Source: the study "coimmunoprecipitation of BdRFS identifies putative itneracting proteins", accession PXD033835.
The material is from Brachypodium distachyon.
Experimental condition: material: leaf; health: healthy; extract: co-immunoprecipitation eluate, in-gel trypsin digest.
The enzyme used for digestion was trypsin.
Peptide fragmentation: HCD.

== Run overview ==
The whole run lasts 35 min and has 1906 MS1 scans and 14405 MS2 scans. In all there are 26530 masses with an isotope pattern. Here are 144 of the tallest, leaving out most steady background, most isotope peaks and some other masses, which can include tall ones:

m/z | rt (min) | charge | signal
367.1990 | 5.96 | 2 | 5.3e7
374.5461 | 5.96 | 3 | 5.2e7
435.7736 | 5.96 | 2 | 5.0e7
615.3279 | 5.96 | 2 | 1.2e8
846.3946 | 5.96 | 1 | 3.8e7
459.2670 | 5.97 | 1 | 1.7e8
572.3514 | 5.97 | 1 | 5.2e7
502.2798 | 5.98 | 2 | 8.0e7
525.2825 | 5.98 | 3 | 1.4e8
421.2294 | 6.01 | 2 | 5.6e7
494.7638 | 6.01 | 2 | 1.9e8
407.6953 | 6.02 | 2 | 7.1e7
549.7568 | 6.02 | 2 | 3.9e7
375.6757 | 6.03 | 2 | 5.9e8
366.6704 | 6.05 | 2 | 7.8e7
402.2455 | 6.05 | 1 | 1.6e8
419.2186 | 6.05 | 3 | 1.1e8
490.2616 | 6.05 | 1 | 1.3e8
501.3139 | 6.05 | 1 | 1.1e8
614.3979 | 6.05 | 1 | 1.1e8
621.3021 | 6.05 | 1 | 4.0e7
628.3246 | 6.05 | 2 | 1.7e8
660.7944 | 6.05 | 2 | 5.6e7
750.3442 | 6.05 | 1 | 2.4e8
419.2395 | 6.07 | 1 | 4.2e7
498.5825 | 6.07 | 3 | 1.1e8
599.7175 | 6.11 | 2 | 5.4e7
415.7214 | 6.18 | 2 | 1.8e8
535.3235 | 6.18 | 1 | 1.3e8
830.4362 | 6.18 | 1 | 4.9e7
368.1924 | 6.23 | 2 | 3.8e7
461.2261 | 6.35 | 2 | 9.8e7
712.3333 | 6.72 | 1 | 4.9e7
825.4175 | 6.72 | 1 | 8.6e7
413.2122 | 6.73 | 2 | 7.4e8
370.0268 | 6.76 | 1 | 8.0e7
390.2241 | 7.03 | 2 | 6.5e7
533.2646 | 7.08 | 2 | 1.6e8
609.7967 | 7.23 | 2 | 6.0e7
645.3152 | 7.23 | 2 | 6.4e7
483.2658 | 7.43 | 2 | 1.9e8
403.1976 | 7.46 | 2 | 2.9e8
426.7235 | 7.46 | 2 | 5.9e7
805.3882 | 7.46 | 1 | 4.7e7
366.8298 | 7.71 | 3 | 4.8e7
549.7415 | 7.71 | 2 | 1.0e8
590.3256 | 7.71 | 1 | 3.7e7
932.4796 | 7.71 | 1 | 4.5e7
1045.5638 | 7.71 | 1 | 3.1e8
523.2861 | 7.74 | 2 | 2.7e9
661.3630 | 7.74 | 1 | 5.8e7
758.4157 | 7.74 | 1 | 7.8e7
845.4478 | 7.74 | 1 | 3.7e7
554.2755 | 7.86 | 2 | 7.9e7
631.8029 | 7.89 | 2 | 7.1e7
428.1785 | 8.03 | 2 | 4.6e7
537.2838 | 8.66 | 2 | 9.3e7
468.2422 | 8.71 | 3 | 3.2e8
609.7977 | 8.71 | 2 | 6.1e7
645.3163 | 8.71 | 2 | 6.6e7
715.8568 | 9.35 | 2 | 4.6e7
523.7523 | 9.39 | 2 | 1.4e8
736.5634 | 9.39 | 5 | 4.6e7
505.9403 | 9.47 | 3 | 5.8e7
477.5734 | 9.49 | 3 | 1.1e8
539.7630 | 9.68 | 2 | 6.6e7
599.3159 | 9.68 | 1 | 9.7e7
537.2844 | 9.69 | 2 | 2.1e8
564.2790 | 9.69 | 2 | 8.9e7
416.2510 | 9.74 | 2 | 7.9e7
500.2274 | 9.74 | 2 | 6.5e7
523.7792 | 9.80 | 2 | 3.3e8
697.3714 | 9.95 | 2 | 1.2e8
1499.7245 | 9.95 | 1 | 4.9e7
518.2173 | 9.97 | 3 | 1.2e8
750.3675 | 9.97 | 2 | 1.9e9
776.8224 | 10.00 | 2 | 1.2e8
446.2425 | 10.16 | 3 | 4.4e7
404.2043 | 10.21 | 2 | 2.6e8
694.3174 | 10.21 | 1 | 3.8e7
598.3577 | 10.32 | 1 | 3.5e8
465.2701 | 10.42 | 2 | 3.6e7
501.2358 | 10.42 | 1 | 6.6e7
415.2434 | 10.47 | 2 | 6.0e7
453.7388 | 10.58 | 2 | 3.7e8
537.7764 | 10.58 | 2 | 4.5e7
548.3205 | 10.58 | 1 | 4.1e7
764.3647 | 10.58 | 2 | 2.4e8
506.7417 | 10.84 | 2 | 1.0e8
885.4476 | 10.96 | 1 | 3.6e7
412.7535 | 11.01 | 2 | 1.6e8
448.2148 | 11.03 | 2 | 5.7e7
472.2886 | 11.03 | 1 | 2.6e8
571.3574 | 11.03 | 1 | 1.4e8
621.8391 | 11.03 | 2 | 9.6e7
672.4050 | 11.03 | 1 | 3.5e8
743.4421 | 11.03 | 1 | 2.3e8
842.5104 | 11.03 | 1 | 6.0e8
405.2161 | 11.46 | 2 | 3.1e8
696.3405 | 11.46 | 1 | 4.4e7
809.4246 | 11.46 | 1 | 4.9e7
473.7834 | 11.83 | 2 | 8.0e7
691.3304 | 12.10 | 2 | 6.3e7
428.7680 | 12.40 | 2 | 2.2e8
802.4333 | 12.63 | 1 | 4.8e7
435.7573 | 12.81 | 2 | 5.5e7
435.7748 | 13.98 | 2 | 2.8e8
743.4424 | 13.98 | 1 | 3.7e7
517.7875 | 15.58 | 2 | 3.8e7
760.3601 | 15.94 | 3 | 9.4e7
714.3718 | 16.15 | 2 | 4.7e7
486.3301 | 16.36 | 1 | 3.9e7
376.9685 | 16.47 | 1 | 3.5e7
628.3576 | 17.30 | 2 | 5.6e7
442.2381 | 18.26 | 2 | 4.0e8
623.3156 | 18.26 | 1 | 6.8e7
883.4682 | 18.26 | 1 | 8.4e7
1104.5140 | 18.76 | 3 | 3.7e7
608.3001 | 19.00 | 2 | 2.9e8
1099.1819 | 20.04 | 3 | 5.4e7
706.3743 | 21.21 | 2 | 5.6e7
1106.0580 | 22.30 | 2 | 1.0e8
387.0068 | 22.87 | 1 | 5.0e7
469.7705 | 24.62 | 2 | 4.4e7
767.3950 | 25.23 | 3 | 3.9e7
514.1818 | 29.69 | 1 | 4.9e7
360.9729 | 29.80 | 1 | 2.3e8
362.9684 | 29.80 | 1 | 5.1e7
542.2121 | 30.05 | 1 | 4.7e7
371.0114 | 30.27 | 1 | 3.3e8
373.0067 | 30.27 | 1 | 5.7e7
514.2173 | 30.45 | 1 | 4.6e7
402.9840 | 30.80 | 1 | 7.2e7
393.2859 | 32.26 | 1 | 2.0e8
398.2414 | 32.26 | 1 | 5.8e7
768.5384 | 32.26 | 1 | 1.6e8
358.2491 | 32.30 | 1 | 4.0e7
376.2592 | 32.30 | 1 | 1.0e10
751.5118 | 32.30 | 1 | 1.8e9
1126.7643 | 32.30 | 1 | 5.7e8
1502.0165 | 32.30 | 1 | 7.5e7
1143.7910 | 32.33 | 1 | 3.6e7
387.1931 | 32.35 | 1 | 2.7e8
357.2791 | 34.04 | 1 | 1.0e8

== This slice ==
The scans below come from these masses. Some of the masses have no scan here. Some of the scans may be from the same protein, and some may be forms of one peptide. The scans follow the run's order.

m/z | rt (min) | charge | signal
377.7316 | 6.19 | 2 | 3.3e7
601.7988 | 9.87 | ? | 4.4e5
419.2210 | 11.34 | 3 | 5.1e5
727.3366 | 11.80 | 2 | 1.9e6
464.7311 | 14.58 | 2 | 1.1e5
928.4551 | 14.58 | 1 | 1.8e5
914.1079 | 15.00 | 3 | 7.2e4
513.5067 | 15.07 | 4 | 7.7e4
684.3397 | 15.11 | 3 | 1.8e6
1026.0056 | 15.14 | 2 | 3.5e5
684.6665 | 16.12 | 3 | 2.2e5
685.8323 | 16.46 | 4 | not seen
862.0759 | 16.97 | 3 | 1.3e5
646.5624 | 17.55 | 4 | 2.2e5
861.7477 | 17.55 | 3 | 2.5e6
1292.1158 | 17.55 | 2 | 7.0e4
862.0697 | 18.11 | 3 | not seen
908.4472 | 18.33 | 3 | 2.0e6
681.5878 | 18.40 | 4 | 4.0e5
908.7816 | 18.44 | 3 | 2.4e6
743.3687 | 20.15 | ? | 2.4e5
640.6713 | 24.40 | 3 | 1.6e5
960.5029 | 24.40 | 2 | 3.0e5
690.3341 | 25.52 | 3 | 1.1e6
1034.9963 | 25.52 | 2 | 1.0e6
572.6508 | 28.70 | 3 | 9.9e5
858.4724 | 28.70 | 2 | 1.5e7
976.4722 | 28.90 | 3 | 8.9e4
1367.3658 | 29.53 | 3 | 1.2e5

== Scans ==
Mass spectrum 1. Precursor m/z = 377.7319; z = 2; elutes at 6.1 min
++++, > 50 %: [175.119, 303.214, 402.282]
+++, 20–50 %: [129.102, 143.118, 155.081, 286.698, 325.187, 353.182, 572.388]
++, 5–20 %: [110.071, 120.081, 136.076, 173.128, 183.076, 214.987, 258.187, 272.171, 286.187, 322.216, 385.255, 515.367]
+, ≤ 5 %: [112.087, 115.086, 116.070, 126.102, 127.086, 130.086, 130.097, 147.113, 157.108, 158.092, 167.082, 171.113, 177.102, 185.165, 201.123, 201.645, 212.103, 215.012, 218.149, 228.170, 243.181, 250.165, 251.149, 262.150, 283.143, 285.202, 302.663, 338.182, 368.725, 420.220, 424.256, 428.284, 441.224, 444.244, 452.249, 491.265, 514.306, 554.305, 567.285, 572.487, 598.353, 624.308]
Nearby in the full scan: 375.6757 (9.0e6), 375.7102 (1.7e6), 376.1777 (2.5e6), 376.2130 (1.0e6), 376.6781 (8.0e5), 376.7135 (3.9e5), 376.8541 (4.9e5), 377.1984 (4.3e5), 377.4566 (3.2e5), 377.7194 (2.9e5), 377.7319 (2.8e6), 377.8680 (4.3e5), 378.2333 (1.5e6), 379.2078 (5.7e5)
Assignment: [Gln->pyro-Glu]-QAGLVKR - 99%
From: Vacuolar proton pump subunit B (LOC100835507, I1GXV6)
Marked peaks:
immonium R-NH3 112.087
GL-CO internal 143.118
a2 155.081
y1-H2O 157.108
y1-NH3 158.092
GL internal 171.113
y1 175.119
b2 183.076
a3 212.103
VK internal 228.170
y4++ 258.187
y2-H2O 285.202
y2-NH3 286.187
y5++ 286.698
y2 303.214
y6++ 322.216
a4 325.187
b4 353.182
precursor-H2O++ 368.725
y3-NH3 385.255
y3 402.282
a5 424.256
b5 452.249
y4 515.367
y5 572.388

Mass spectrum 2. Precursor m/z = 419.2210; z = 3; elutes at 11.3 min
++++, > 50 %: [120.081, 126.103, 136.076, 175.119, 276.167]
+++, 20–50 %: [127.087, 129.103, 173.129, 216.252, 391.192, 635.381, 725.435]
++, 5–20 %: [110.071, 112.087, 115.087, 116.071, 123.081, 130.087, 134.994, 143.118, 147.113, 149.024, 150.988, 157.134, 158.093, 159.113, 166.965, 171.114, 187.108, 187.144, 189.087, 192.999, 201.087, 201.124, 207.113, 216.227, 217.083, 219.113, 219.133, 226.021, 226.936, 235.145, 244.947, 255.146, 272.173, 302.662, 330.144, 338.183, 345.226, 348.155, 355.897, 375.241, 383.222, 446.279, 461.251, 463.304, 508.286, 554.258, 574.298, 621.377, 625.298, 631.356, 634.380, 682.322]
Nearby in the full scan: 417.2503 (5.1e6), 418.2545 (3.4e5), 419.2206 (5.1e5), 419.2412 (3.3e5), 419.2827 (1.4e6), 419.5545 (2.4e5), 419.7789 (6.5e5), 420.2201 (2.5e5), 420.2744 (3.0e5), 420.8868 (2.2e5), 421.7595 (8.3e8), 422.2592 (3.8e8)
Assignment: KFVAQGAYDTR - 99%
From: Vacuolar proton pump subunit B (LOC100835507, I1GXV6)
Marked peaks:
immonium R-NH3 112.087
immonium F 120.081
immonium Y 136.076
y1-NH3 158.093
y1 175.119
b2 276.167
b3 375.241
y3 391.192
b4 446.279
y4 554.258
y5 625.298
b6 631.356
y6 682.322

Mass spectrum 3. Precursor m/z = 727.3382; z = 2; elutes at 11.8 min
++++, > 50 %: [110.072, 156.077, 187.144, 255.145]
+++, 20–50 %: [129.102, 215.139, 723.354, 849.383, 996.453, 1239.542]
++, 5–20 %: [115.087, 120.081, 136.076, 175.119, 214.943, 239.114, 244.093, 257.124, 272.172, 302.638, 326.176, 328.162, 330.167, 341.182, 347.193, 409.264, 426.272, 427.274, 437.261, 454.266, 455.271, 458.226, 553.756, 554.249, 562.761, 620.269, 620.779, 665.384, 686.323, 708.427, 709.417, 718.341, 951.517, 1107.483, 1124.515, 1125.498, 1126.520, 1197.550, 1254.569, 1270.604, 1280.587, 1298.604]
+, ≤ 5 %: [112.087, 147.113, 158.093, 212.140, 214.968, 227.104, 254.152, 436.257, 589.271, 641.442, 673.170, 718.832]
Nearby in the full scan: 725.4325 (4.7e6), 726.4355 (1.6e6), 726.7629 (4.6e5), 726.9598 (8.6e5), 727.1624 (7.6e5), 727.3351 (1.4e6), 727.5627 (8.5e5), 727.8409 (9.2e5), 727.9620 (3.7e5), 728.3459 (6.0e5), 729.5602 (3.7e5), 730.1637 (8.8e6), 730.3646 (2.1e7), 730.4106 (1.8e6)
Assignment: TLDQFYSRDATH - 99%
From: Vacuolar proton pump subunit B (LOC100835507, I1GXV6)
Marked peaks:
immonium H 110.072
immonium R-NH3 112.087
immonium F 120.081
immonium Y 136.076
y1 156.077
a2 187.144
b2 215.139
y2-H2O 239.114
DQ internal 244.093
y2 257.124
y3 328.162
b3 330.167
b4 458.226
y9-H2O++ 553.756
y9-NH3++ 554.249
y9++ 562.761
y10++ 620.269
y6 686.323
precursor-H2O++ 718.341
precursor-NH3++ 718.832
y7 849.383
y8 996.453
y9-NH3 1107.483
y9 1124.515
b9 1126.520
b10 1197.550
y10 1239.542
a11 1270.604
b11-H2O 1280.587
b11 1298.604

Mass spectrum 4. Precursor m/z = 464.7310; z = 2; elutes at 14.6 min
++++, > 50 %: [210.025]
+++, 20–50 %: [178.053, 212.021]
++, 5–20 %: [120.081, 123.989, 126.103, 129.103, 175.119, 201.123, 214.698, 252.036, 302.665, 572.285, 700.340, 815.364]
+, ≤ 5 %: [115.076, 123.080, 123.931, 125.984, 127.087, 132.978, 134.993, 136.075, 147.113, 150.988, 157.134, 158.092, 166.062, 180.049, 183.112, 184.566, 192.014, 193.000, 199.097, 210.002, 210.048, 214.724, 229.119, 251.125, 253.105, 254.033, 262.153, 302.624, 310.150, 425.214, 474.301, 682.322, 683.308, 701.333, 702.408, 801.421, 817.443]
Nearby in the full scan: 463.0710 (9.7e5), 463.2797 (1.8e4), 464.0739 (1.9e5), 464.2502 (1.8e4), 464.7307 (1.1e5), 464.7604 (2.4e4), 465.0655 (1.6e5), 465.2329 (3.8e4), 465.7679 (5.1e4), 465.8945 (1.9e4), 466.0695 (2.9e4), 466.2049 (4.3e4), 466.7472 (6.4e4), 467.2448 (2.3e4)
Assignment: LDQFYSR - 99%
From: Vacuolar proton pump subunit B (LOC100835507, I1GXV6)
Marked peaks:
immonium F 120.081
immonium Y 136.075
y1-NH3 158.092
y1 175.119
a2 201.123
b2 229.119
y2 262.153
y3 425.214
y4 572.285
y5-H2O 682.322
y5-NH3 683.308
y5 700.340
y6 815.364

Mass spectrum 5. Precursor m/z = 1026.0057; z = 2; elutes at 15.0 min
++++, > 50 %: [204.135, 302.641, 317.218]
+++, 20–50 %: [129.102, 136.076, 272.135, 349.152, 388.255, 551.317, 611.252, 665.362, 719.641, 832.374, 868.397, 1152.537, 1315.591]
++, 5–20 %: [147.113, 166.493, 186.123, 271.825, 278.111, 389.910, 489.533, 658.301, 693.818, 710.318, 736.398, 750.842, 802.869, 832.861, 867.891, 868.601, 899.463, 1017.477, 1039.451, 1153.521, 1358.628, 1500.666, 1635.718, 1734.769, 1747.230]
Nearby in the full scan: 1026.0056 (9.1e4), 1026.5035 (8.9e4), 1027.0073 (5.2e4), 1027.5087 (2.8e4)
Assignment: RDHSDVSNQLYANYAIGK - 99%
From: Vacuolar proton pump subunit B (LOC100835507, I1GXV6)
Marked peaks:
y1-H2O 129.102
immonium Y 136.076
y1 147.113
y2-H2O 186.123
y2 204.135
b2 272.135
NY internal 278.111
y3 317.218
YAN internal 349.152
y4 388.255
y5 551.317
b5 611.252
b11++ 658.301
y6 665.362
b12++ 693.818
b6 710.318
y7 736.398
b13++ 750.842
b14++ 832.374
b15++ 867.891
b15++ M+1 868.397
y8 899.463
precursor-NH3++ 1017.477
b9 1039.451
b10 1152.537
b11 1315.591
b13 1500.666
b15 1734.769

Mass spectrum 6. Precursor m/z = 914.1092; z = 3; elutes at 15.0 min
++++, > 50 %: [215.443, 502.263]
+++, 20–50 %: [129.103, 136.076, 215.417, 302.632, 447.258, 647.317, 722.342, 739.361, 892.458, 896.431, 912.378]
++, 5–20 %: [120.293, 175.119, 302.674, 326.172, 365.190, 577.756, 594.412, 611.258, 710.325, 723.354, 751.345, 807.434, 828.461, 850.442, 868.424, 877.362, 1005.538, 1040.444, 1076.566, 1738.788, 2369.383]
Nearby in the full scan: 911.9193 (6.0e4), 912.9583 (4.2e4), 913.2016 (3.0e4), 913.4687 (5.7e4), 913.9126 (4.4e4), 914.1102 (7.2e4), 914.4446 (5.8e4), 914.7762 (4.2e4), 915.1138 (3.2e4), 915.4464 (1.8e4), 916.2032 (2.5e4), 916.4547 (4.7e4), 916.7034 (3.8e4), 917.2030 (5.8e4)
Assignment: RDHSDVSN[Deamidated]QLYANYAIGKDVQAM[Oxidation]K - 85%; else none of these - 15%
From: Vacuolar proton pump subunit B (LOC100835507, I1GXV6)
Marked peaks:
y1-H2O 129.103
immonium Y 136.076
y3 365.190
b5 611.258
b6 710.325
b13++ 751.345
y8-CH4SO 828.461
y8 892.458
b8 912.378
y9 1005.538
b9 1040.444
y10 1076.566

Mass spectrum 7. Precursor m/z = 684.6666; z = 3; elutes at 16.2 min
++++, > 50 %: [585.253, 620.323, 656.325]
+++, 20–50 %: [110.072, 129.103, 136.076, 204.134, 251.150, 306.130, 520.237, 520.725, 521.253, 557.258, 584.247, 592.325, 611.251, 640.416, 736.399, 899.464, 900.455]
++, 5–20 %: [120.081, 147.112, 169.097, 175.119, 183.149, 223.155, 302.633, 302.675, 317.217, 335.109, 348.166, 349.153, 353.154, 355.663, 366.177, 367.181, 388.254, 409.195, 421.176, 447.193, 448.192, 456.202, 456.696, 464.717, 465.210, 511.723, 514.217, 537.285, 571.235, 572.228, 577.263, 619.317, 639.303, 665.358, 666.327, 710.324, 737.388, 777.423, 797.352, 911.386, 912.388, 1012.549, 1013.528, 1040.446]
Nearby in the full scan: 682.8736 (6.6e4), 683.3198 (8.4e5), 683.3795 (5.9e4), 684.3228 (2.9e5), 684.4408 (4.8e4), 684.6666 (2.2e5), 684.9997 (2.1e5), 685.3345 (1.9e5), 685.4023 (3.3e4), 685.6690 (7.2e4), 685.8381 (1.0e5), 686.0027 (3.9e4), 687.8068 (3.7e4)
Compared with scan 5, the neutral mass is about 0.98 Da heavier. Shared peaks include scan 5's b6, y1, y2, y3, y4, y6, y7 and y8. Shifted by that mass: scan 5's b9 to 1040.446.
Assignment: RDHSDVSN[Deamidated]QLYANYAIGK - 60%; else RDHSDVSNQ[Deamidated]LYANYAIGK - 40%
The peaks do not settle the modification site.
From: Vacuolar proton pump subunit B (LOC100835507, I1GXV6)
Marked peaks (best match):
immonium H 110.072
y1-H2O 129.103
immonium Y 136.076
y1 147.112
y2 204.134
b5++ 306.130
y3 317.217
b6++ 355.663
y4 388.254
b3 409.195
b8++ 456.696
b9-H2O++ 511.723
N[Deamidated]QLY internal 520.237
b9++ 520.725
b10++ 577.263
b5 611.251
y6 665.358
b6 710.324
y7 736.399
b7 797.352
y8 899.464
b8 912.388
y9 1012.549
b9 1040.446

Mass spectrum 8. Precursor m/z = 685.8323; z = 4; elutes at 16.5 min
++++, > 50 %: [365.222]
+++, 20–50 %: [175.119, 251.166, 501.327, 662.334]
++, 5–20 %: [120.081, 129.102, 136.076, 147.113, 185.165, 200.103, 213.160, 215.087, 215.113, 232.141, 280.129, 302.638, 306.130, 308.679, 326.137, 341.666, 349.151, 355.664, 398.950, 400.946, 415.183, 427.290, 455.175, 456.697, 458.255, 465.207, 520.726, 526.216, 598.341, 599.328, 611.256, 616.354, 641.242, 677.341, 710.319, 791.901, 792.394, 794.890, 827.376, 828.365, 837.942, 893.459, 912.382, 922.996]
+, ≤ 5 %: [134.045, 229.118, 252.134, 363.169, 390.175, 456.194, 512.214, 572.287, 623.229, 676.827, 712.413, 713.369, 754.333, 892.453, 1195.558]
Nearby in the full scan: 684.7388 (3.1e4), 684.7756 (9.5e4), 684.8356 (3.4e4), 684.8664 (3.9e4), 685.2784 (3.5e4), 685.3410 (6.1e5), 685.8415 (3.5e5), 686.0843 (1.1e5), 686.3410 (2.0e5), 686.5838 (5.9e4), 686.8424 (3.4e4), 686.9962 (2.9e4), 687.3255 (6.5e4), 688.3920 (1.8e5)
The same neutral mass as scan 6, at another charge. The peaks in common include that scan's b5, b6, b8 and y8.
Assignment: RDHSDVSN[Deamidated]QLYANYAIGKDVQAM[Oxidation]K - 80%; else none of these - 20%
From: Vacuolar proton pump subunit B (LOC100835507, I1GXV6), if the peptide is right
Marked peaks:
y1-H2O 129.102
immonium Y 136.076
y1 147.113
b5++ 306.130
b6++ 355.664
b7-H2O++ 390.175
b8++ 456.697
b9-NH3++ 512.214
b9++ 520.726
b5 611.256
y12++ 677.341
b6 710.319
y8 892.453
y8 M+1 893.459
b8 912.382

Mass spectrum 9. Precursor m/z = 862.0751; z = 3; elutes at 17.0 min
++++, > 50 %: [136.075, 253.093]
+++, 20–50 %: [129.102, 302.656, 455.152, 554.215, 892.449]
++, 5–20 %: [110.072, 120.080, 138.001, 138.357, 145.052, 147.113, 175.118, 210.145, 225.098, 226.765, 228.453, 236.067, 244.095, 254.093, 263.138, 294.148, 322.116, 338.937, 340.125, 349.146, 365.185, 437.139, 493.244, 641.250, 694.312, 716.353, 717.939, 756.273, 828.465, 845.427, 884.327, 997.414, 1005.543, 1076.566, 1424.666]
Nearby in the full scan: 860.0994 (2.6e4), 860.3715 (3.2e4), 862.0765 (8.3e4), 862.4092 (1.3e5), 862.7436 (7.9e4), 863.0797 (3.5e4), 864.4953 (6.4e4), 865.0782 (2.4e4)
Against scan 6, this peptide measures about 156.10 Da lighter. The peaks in common include scan 6's y3, y8, y9 and y10. Shifted by that mass: scan 6's b5 to 455.152 (b4 here), b6 to 554.215 (b5 here), b8 to 756.273 (b7 here), b9 to 884.327 (b8 here).
Assignment: DHSDVSN[Deamidated]QLYANYAIGKDVQAM[Oxidation]K - 85%; else DHSDVSNQ[Deamidated]LYANYAIGKDVQAM[Oxidation]K - 10%
The peaks do not settle the modification site.
From: Vacuolar proton pump subunit B (LOC100835507, I1GXV6)
Marked peaks (best match):
immonium H 110.072
y1-H2O 129.102
immonium Y 136.075
y1 147.113
a2 225.098
N[Deamidated]Q internal 244.095
b2 253.093
y2 294.148
b3-H2O 322.116
b3 340.125
y3 365.185
b4-H2O 437.139
b4 455.152
y4 493.244
b5 554.215
b6 641.250
b7 756.273
b8 884.327
y8 892.449
b9 997.414
y9 1005.543
y10 1076.566

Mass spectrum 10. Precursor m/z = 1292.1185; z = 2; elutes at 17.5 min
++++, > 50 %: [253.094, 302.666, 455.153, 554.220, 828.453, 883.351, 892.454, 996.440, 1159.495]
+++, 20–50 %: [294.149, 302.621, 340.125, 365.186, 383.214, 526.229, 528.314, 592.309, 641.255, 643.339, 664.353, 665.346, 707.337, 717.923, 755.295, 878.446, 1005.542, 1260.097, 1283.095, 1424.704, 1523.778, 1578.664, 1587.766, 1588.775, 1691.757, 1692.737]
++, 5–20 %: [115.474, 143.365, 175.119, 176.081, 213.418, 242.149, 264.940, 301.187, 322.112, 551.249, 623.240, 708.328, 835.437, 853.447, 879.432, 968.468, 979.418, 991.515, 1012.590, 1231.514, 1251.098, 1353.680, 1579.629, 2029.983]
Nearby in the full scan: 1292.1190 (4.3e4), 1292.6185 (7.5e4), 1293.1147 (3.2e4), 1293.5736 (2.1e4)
Relative to scan 9, the neutral mass is about 0.98 Da lighter. Recurring here: scan 9's b3, b4, b5, b6, y2, y3, y8 and y9. Shifted by that mass: that scan's b7 to 755.295, b8 to 883.351, b9 to 996.440.
Assignment: DHSDVSNQLYANYAIGKDVQAM[Oxidation]K - 99%
From: Vacuolar proton pump subunit B (LOC100835507, I1GXV6)
Marked peaks:
QL internal 242.149
b2 253.094
y2 294.149
y3-CH4SO 301.187
b3-H2O 322.112
b3 340.125
y3 365.186
b4 455.153
a5 526.229
y5-CH4SO 528.314
b5 554.220
y5 592.309
b6-H2O 623.240
b6 641.255
y6-CH4SO 643.339
y6 707.337
b7 755.295
y8-CH4SO 828.453
y7 835.437
b8 883.351
y8 892.454
b9-NH3 979.418
b9 996.440
y9 1005.542
b10 1159.495
precursor-H2O++ 1283.095
y12 1353.680
y13 1424.704
y14-CH4SO 1523.778
b14 1578.664
y14 1587.766
y14 M+1 1588.775
b15 1691.757
y18 2029.983

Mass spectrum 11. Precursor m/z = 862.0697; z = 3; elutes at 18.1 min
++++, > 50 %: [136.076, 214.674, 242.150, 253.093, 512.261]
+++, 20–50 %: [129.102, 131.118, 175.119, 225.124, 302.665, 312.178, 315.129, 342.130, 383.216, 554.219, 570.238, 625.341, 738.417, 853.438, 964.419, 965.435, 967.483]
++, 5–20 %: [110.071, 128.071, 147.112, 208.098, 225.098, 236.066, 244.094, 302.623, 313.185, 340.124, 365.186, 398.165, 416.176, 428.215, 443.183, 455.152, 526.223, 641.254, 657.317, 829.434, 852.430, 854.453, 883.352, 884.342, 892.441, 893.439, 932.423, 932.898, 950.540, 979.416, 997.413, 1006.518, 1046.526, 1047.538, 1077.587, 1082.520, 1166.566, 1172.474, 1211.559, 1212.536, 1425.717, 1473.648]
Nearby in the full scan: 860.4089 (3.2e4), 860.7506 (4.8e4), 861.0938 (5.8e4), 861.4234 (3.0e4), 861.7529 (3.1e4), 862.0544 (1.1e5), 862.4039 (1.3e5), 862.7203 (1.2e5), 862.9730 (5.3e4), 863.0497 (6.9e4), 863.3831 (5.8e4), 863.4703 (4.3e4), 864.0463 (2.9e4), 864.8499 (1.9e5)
The same precursor as scan 9. A modification may sit on another residue here, which would move the fragments between the two sites. Recurring here: that scan's b2, b3, b4, b5, b6, y1 and y3.
Assignment: DHSDVSNQLYANYAIGKDVQ[Deamidated]AM[Oxidation]K - 90%
From: Vacuolar proton pump subunit B (LOC100835507, I1GXV6)
Marked peaks:
immonium H 110.071
y1-H2O 129.102
immonium Y 136.076
y1 147.112
a2 225.098
AIG internal 242.150
b2 253.093
b3 340.124
y3 365.186
DVSN internal 416.176
b4 455.152
a5 526.223
b5 554.219
b6 641.254
b8 883.352
y8 893.439
b9-NH3 979.416
y9 1006.518
y21++ 1166.566
b11-H2O 1212.536
y13 1425.717

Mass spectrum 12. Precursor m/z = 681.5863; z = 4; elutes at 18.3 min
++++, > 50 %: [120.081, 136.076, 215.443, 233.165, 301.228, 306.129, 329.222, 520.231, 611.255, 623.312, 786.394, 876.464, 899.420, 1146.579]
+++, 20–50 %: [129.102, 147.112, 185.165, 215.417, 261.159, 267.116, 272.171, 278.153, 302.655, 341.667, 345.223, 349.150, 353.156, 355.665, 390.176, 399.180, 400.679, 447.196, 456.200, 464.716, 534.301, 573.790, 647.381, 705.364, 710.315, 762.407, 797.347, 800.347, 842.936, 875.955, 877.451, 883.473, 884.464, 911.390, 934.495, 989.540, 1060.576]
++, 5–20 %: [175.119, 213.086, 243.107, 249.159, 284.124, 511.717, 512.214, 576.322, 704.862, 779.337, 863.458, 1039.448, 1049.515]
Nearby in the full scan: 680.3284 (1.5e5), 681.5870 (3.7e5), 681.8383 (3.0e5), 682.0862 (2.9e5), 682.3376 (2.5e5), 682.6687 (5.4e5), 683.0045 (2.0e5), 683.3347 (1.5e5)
Compared with scan 5, the neutral mass is about 672.32 Da heavier. Shared peaks include that scan's b5, b6, b9 and y1. Shifted by that mass: that scan's y2 to 876.464 (y8 here), y3 to 989.540 (y9 here), y4 to 1060.576 (y10 here).
Assignment: RDHSDVSNQLYANYAIGKDVQAMK - 99%
From: Vacuolar proton pump subunit B (LOC100835507, I1GXV6)
Marked peaks:
y1-H2O 129.102
immonium Y 136.076
y1 147.112
NQ internal 243.107
y2 278.153
b5++ 306.129
YAN internal 349.150
b6++ 355.665
b7-H2O++ 390.176
b7++ 399.180
b8-H2O++ 447.196
b8++ 456.200
b9-NH3++ 511.717
YANY internal 512.214
b9++ 520.231
y5 576.322
b5 611.255
y13++ 704.862
y13++ M+1 705.364
b6 710.315
b7-H2O 779.337
y14++ 786.394
b7 797.347
y15++ 842.936
y8 876.464
b8 911.390
y9 989.540
b9 1039.448
y10 1060.576

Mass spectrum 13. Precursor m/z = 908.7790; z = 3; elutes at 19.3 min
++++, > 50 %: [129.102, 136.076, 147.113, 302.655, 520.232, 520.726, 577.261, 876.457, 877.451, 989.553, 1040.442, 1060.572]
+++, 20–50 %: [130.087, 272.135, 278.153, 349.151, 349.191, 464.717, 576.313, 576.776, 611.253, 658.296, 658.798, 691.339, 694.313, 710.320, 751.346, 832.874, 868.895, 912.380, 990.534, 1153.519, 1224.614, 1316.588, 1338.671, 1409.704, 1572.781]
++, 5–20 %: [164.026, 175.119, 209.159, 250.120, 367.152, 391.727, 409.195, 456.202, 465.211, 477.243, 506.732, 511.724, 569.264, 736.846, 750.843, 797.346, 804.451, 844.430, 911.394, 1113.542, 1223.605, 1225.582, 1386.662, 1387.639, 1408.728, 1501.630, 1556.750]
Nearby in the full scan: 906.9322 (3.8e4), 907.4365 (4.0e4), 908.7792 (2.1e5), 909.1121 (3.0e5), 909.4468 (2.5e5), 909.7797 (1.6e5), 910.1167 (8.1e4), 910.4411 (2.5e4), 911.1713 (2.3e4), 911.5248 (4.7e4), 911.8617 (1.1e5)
Against scan 12, the neutral mass is about 1.00 Da heavier. Shared peaks include that scan's b8, b8++, y1, y2, y5, y8, y9 and y10. Shifted by that mass, divided by the ion's charge: scan 12's b9 to 1040.442, b9++ to 520.726.
Assignment: RDHSDVSNQ[Deamidated]LYANYAIGKDVQAMK - 85%; else RDHSDVSN[Deamidated]QLYANYAIGKDVQAMK - 10%
The peaks do not settle the modification site.
From: Vacuolar proton pump subunit B (LOC100835507, I1GXV6)
Marked peaks (best match):
y1-H2O 129.102
y1-NH3 130.087
immonium Y 136.076
y1 147.113
b2 272.135
y2 278.153
YAN internal 349.151
y3 349.191
b3 409.195
b8++ 456.202
y4 477.243
b9-H2O++ 511.724
b9++ 520.726
y5 576.313
b10++ 577.261
b5 611.253
b11++ 658.798
y6 691.339
b12++ 694.313
b6 710.320
b13++ 751.346
b7 797.346
b14++ 832.874
y8 876.457
b8 911.394
y9 989.553
b9 1040.442
y10 1060.572
b10 1153.519
b11 1316.588
b12 1387.639
y13 1408.728

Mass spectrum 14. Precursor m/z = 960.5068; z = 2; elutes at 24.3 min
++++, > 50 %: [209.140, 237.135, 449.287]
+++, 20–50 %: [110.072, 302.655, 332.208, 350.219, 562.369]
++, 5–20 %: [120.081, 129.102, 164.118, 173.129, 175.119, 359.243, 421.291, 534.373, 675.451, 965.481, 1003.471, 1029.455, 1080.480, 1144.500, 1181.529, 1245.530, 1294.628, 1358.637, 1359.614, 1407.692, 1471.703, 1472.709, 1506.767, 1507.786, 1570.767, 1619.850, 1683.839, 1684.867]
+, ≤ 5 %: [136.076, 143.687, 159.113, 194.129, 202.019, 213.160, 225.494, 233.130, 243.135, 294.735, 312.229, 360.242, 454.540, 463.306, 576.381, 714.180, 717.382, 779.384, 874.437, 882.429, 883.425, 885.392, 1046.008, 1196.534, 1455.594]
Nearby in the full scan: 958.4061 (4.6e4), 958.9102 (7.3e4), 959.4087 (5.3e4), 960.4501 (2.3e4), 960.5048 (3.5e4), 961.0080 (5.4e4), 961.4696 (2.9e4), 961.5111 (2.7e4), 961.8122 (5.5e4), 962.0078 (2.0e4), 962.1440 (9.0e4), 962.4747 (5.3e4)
Assignment: HVLVILTDM[Oxidation]SSYADALR - 99%
From: Vacuolar proton pump subunit B (LOC100835507, I1GXV6)
Marked peaks:
immonium H 110.072
immonium Y 136.076
y1 175.119
a2 209.140
VL internal 213.160
b2 237.135
VLV internal 312.229
b3-H2O 332.208
b3 350.219
y3 359.243
a4 421.291
b4 449.287
a5 534.373
b5 562.369
b6 675.451
y8 882.429
y9 1029.455
y10 1144.500
y11 1245.530
y12-CH4SO 1294.628
y12 1358.637
y13 1471.703
y13 M+1 1472.709
y14-CH4SO 1506.767
y14 1570.767
y15-CH4SO 1619.850
y15 1683.839

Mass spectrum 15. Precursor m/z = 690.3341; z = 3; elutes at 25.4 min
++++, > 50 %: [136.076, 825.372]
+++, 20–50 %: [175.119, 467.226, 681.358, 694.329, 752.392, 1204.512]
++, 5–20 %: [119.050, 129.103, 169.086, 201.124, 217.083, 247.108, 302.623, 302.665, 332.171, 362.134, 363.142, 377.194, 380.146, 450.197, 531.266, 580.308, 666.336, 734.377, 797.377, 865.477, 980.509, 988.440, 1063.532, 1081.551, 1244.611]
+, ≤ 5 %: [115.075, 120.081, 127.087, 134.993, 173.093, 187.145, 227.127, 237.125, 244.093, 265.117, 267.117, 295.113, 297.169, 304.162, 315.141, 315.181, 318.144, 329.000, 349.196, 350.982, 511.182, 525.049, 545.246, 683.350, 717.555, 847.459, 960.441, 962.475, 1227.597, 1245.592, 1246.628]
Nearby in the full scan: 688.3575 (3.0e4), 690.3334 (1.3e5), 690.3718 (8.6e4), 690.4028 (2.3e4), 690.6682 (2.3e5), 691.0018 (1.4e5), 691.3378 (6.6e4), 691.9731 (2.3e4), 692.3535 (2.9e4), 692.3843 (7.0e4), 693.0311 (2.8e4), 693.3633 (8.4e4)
Assignment: RGYPGYMYTDLATIYER - 99%
From: Vacuolar proton pump subunit B (LOC100835507, I1GXV6)
Marked peaks:
immonium Y 136.076
AT internal 173.093
y1 175.119
TD internal 217.083
YT-CO internal 237.125
YT-H2O internal 247.108
YT internal 265.117
YM-CO internal 267.117
YM internal 295.113
y2 304.162
GYP internal 318.144
y5-H2O++ 332.171
a3 349.196
YTD-H2O internal 362.134
b3 377.194
YTD internal 380.146
y3-NH3 450.197
y3 467.226
MYTD internal 511.182
b5 531.266
b9++ 545.246
y4 580.308
a6 666.336
y5 681.358
b6 694.329
y6-H2O 734.377
y6 752.392
a7 797.377
b7 825.372
y7-H2O 847.459
y7 865.477
a8 960.441
y8 980.509
b8 988.440
y9-H2O 1063.532
y9 1081.551
b10 1204.512
y10-NH3 1227.597
y10 1244.611

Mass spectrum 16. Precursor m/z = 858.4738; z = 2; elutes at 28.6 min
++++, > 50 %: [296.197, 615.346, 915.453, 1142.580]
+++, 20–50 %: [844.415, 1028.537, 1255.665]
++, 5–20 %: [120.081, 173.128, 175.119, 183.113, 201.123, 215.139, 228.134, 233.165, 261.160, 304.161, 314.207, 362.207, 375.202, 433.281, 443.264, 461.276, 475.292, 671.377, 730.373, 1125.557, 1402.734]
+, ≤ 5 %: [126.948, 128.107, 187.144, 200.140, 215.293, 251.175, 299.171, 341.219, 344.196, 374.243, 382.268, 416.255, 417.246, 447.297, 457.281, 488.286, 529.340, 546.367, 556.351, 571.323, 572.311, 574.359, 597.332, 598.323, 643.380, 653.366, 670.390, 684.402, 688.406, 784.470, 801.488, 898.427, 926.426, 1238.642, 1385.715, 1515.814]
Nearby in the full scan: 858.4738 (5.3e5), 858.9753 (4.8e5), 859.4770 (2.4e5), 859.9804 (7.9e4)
Assignment: VTLFLNLANDPTIER - 99%
From: Vacuolar proton pump subunit B (LOC100835507, I1GXV6)
Marked peaks:
immonium F 120.081
a2 173.128
y1 175.119
b2-H2O 183.113
TL-CO internal 187.144
LN-CO internal 200.140
b2 201.123
TL internal 215.139
LN internal 228.134
LF-CO internal 233.165
LF internal 261.160
b3-H2O 296.197
NLA internal 299.171
y2 304.161
b3 314.207
LNL internal 341.219
TLF-H2O internal 344.196
TLF internal 362.207
LFL internal 374.243
FLN internal 375.202
y3 417.246
a4 433.281
b4-H2O 443.264
b4 461.276
TLFL internal 475.292
LFLN internal 488.286
a5 546.367
b5-H2O 556.351
b5 574.359
y5-H2O 597.332
y5-NH3 598.323
y5 615.346
b6-H2O 670.390
b6-NH3 671.377
b6 688.406
y6 730.373
b7 801.488
y7 844.415
y8-NH3 898.427
y8 915.453
y9 1028.537
y10-NH3 1125.557
y10 1142.580
y11-NH3 1238.642
y11 1255.665
y12-NH3 1385.715
y12 1402.734
y13 1515.814

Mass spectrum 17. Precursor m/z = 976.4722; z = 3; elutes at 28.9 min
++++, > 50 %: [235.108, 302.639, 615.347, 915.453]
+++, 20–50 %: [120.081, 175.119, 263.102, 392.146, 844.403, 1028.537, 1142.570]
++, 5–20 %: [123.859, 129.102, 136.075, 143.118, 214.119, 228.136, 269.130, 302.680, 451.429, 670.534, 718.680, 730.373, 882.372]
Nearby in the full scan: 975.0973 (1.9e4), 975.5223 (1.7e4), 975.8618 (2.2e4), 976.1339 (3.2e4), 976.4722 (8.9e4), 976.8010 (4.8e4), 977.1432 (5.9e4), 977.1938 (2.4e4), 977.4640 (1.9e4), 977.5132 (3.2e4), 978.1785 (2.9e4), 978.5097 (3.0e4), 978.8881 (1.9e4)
Assignment: DFEENGSM[Oxidation]ERVTLFLNLANDPTIER picked at isotope +1 - 80%; else DFEEN[Deamidated]GSM[Oxidation]ERVTLFLNLANDPTIER - 10%
Deamidation and a 13C precursor both add about 1 Da.
From: Vacuolar proton pump subunit B (LOC100835507, I1GXV6)
Marked peaks (best match):
immonium F 120.081
y1 175.119
LN internal 228.136
a2 235.108
b2 263.102
b3 392.146
y5 615.347
y6 730.373
y8 915.453
y9 1028.537
y10 1142.570

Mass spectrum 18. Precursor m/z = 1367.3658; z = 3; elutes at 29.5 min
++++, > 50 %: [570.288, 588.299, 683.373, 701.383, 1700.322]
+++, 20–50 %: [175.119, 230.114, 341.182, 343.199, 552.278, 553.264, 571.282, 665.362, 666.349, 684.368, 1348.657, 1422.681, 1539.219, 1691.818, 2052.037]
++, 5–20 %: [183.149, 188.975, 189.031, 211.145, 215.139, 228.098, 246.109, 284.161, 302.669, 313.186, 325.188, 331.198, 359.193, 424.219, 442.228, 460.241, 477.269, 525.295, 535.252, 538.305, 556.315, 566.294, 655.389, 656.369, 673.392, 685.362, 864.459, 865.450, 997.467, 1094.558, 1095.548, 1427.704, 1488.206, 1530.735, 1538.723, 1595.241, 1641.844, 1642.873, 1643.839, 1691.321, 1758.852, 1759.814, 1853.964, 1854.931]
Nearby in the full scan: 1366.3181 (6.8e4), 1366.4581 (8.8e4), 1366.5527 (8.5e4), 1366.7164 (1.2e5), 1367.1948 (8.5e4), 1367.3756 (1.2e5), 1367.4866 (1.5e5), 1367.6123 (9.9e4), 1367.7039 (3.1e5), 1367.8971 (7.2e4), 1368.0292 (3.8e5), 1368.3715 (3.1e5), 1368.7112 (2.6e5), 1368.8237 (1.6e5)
Assignment: TGSITQIPILTMPNDDITHPTPDLTGYITEGQIYIDR - 90%
From: Vacuolar proton pump subunit B (LOC100835507, I1GXV6)
Marked peaks:
y1 175.119
IP-CO internal 183.149
IP internal 211.145
IT internal 215.139
b3-H2O 228.098
TQ internal 230.114
b3 246.109
ITQ-H2O internal 325.188
a4 331.198
b4-H2O 341.182
ITQ internal 343.199
b4 359.193
y7-NH3++ 424.219
b5-H2O 442.228
b5 460.241
PILTM internal 556.315
y4 566.294
b6-H2O 570.288
b6 588.299
a7 673.392
b7-H2O 683.373
b7 701.383
y7 864.459
y9 1094.558
y25++ 1422.681
y12 1427.704
y26++ 1488.206
y27++ 1538.723
y27++ M+1 1539.219
y14 1641.844
y30-H2O++ 1691.321
y30-NH3++ 1691.818
y30++ 1700.322
y18 2052.037

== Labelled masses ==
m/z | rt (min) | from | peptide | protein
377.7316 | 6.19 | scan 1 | [Gln->pyro-Glu]-QAGLVKR | Vacuolar proton pump subunit B (I1GXV6)
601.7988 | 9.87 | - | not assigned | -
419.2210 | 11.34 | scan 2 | KFVAQGAYDTR | Vacuolar proton pump subunit B (I1GXV6)
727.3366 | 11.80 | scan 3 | TLDQFYSRDATH | Vacuolar proton pump subunit B (I1GXV6)
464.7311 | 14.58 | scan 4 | LDQFYSR | Vacuolar proton pump subunit B (I1GXV6)
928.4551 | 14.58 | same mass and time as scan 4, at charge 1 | LDQFYSR | Vacuolar proton pump subunit B (I1GXV6)
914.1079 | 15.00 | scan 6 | RDHSDVSN[Deamidated]QLYANYAIGKDVQAM[Oxidation]K | Vacuolar proton pump subunit B (I1GXV6)
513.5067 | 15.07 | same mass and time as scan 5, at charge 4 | RDHSDVSNQLYANYAIGK | Vacuolar proton pump subunit B (I1GXV6)
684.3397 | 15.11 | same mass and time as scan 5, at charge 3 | RDHSDVSNQLYANYAIGK | Vacuolar proton pump subunit B (I1GXV6)
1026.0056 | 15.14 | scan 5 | RDHSDVSNQLYANYAIGK | Vacuolar proton pump subunit B (I1GXV6)
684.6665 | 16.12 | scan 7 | RDHSDVSN[Deamidated]QLYANYAIGK (site uncertain) | Vacuolar proton pump subunit B (I1GXV6)
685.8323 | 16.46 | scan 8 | RDHSDVSN[Deamidated]QLYANYAIGKDVQAM[Oxidation]K (uncertain) | Vacuolar proton pump subunit B (I1GXV6), if the peptide is right
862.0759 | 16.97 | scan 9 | DHSDVSN[Deamidated]QLYANYAIGKDVQAM[Oxidation]K (site uncertain) | Vacuolar proton pump subunit B (I1GXV6)
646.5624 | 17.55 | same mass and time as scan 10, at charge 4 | DHSDVSNQLYANYAIGKDVQAM[Oxidation]K | Vacuolar proton pump subunit B (I1GXV6)
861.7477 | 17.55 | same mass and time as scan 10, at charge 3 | DHSDVSNQLYANYAIGKDVQAM[Oxidation]K | Vacuolar proton pump subunit B (I1GXV6)
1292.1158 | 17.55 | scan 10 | DHSDVSNQLYANYAIGKDVQAM[Oxidation]K | Vacuolar proton pump subunit B (I1GXV6)
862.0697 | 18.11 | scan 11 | DHSDVSNQLYANYAIGKDVQ[Deamidated]AM[Oxidation]K | Vacuolar proton pump subunit B (I1GXV6)
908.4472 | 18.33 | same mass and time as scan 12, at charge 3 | RDHSDVSNQLYANYAIGKDVQAMK | Vacuolar proton pump subunit B (I1GXV6)
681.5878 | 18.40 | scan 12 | RDHSDVSNQLYANYAIGKDVQAMK | Vacuolar proton pump subunit B (I1GXV6)
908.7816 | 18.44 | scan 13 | RDHSDVSNQ[Deamidated]LYANYAIGKDVQAMK (site uncertain) | Vacuolar proton pump subunit B (I1GXV6)
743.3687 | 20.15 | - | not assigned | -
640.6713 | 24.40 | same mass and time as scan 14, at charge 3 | HVLVILTDM[Oxidation]SSYADALR | Vacuolar proton pump subunit B (I1GXV6)
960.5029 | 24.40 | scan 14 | HVLVILTDM[Oxidation]SSYADALR | Vacuolar proton pump subunit B (I1GXV6)
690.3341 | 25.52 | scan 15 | RGYPGYMYTDLATIYER | Vacuolar proton pump subunit B (I1GXV6)
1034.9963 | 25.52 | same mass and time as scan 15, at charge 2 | RGYPGYMYTDLATIYER | Vacuolar proton pump subunit B (I1GXV6)
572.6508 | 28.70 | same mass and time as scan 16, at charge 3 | VTLFLNLANDPTIER | Vacuolar proton pump subunit B (I1GXV6)
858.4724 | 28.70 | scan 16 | VTLFLNLANDPTIER | Vacuolar proton pump subunit B (I1GXV6)
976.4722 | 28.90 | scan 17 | DFEENGSM[Oxidation]ERVTLFLNLANDPTIER picked at isotope +1 (uncertain) | Vacuolar proton pump subunit B (I1GXV6)
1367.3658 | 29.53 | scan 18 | TGSITQIPILTMPNDDITHPTPDLTGYITEGQIYIDR | Vacuolar proton pump subunit B (I1GXV6)

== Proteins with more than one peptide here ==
- Scans 1, 2, 3, 4, 5, 6, 7, 9, 10, 11, 12, 13, 14, 15, 16, 17 and 18: 12 peptides of Vacuolar proton pump subunit B (LOC100835507, I1GXV6). These scans cover residues 183-189, 225-249, 270-286, 299-315, 323-359, 391-414, 439-449 and 477-488 of its 488 residues. Scan 8 may belong here too.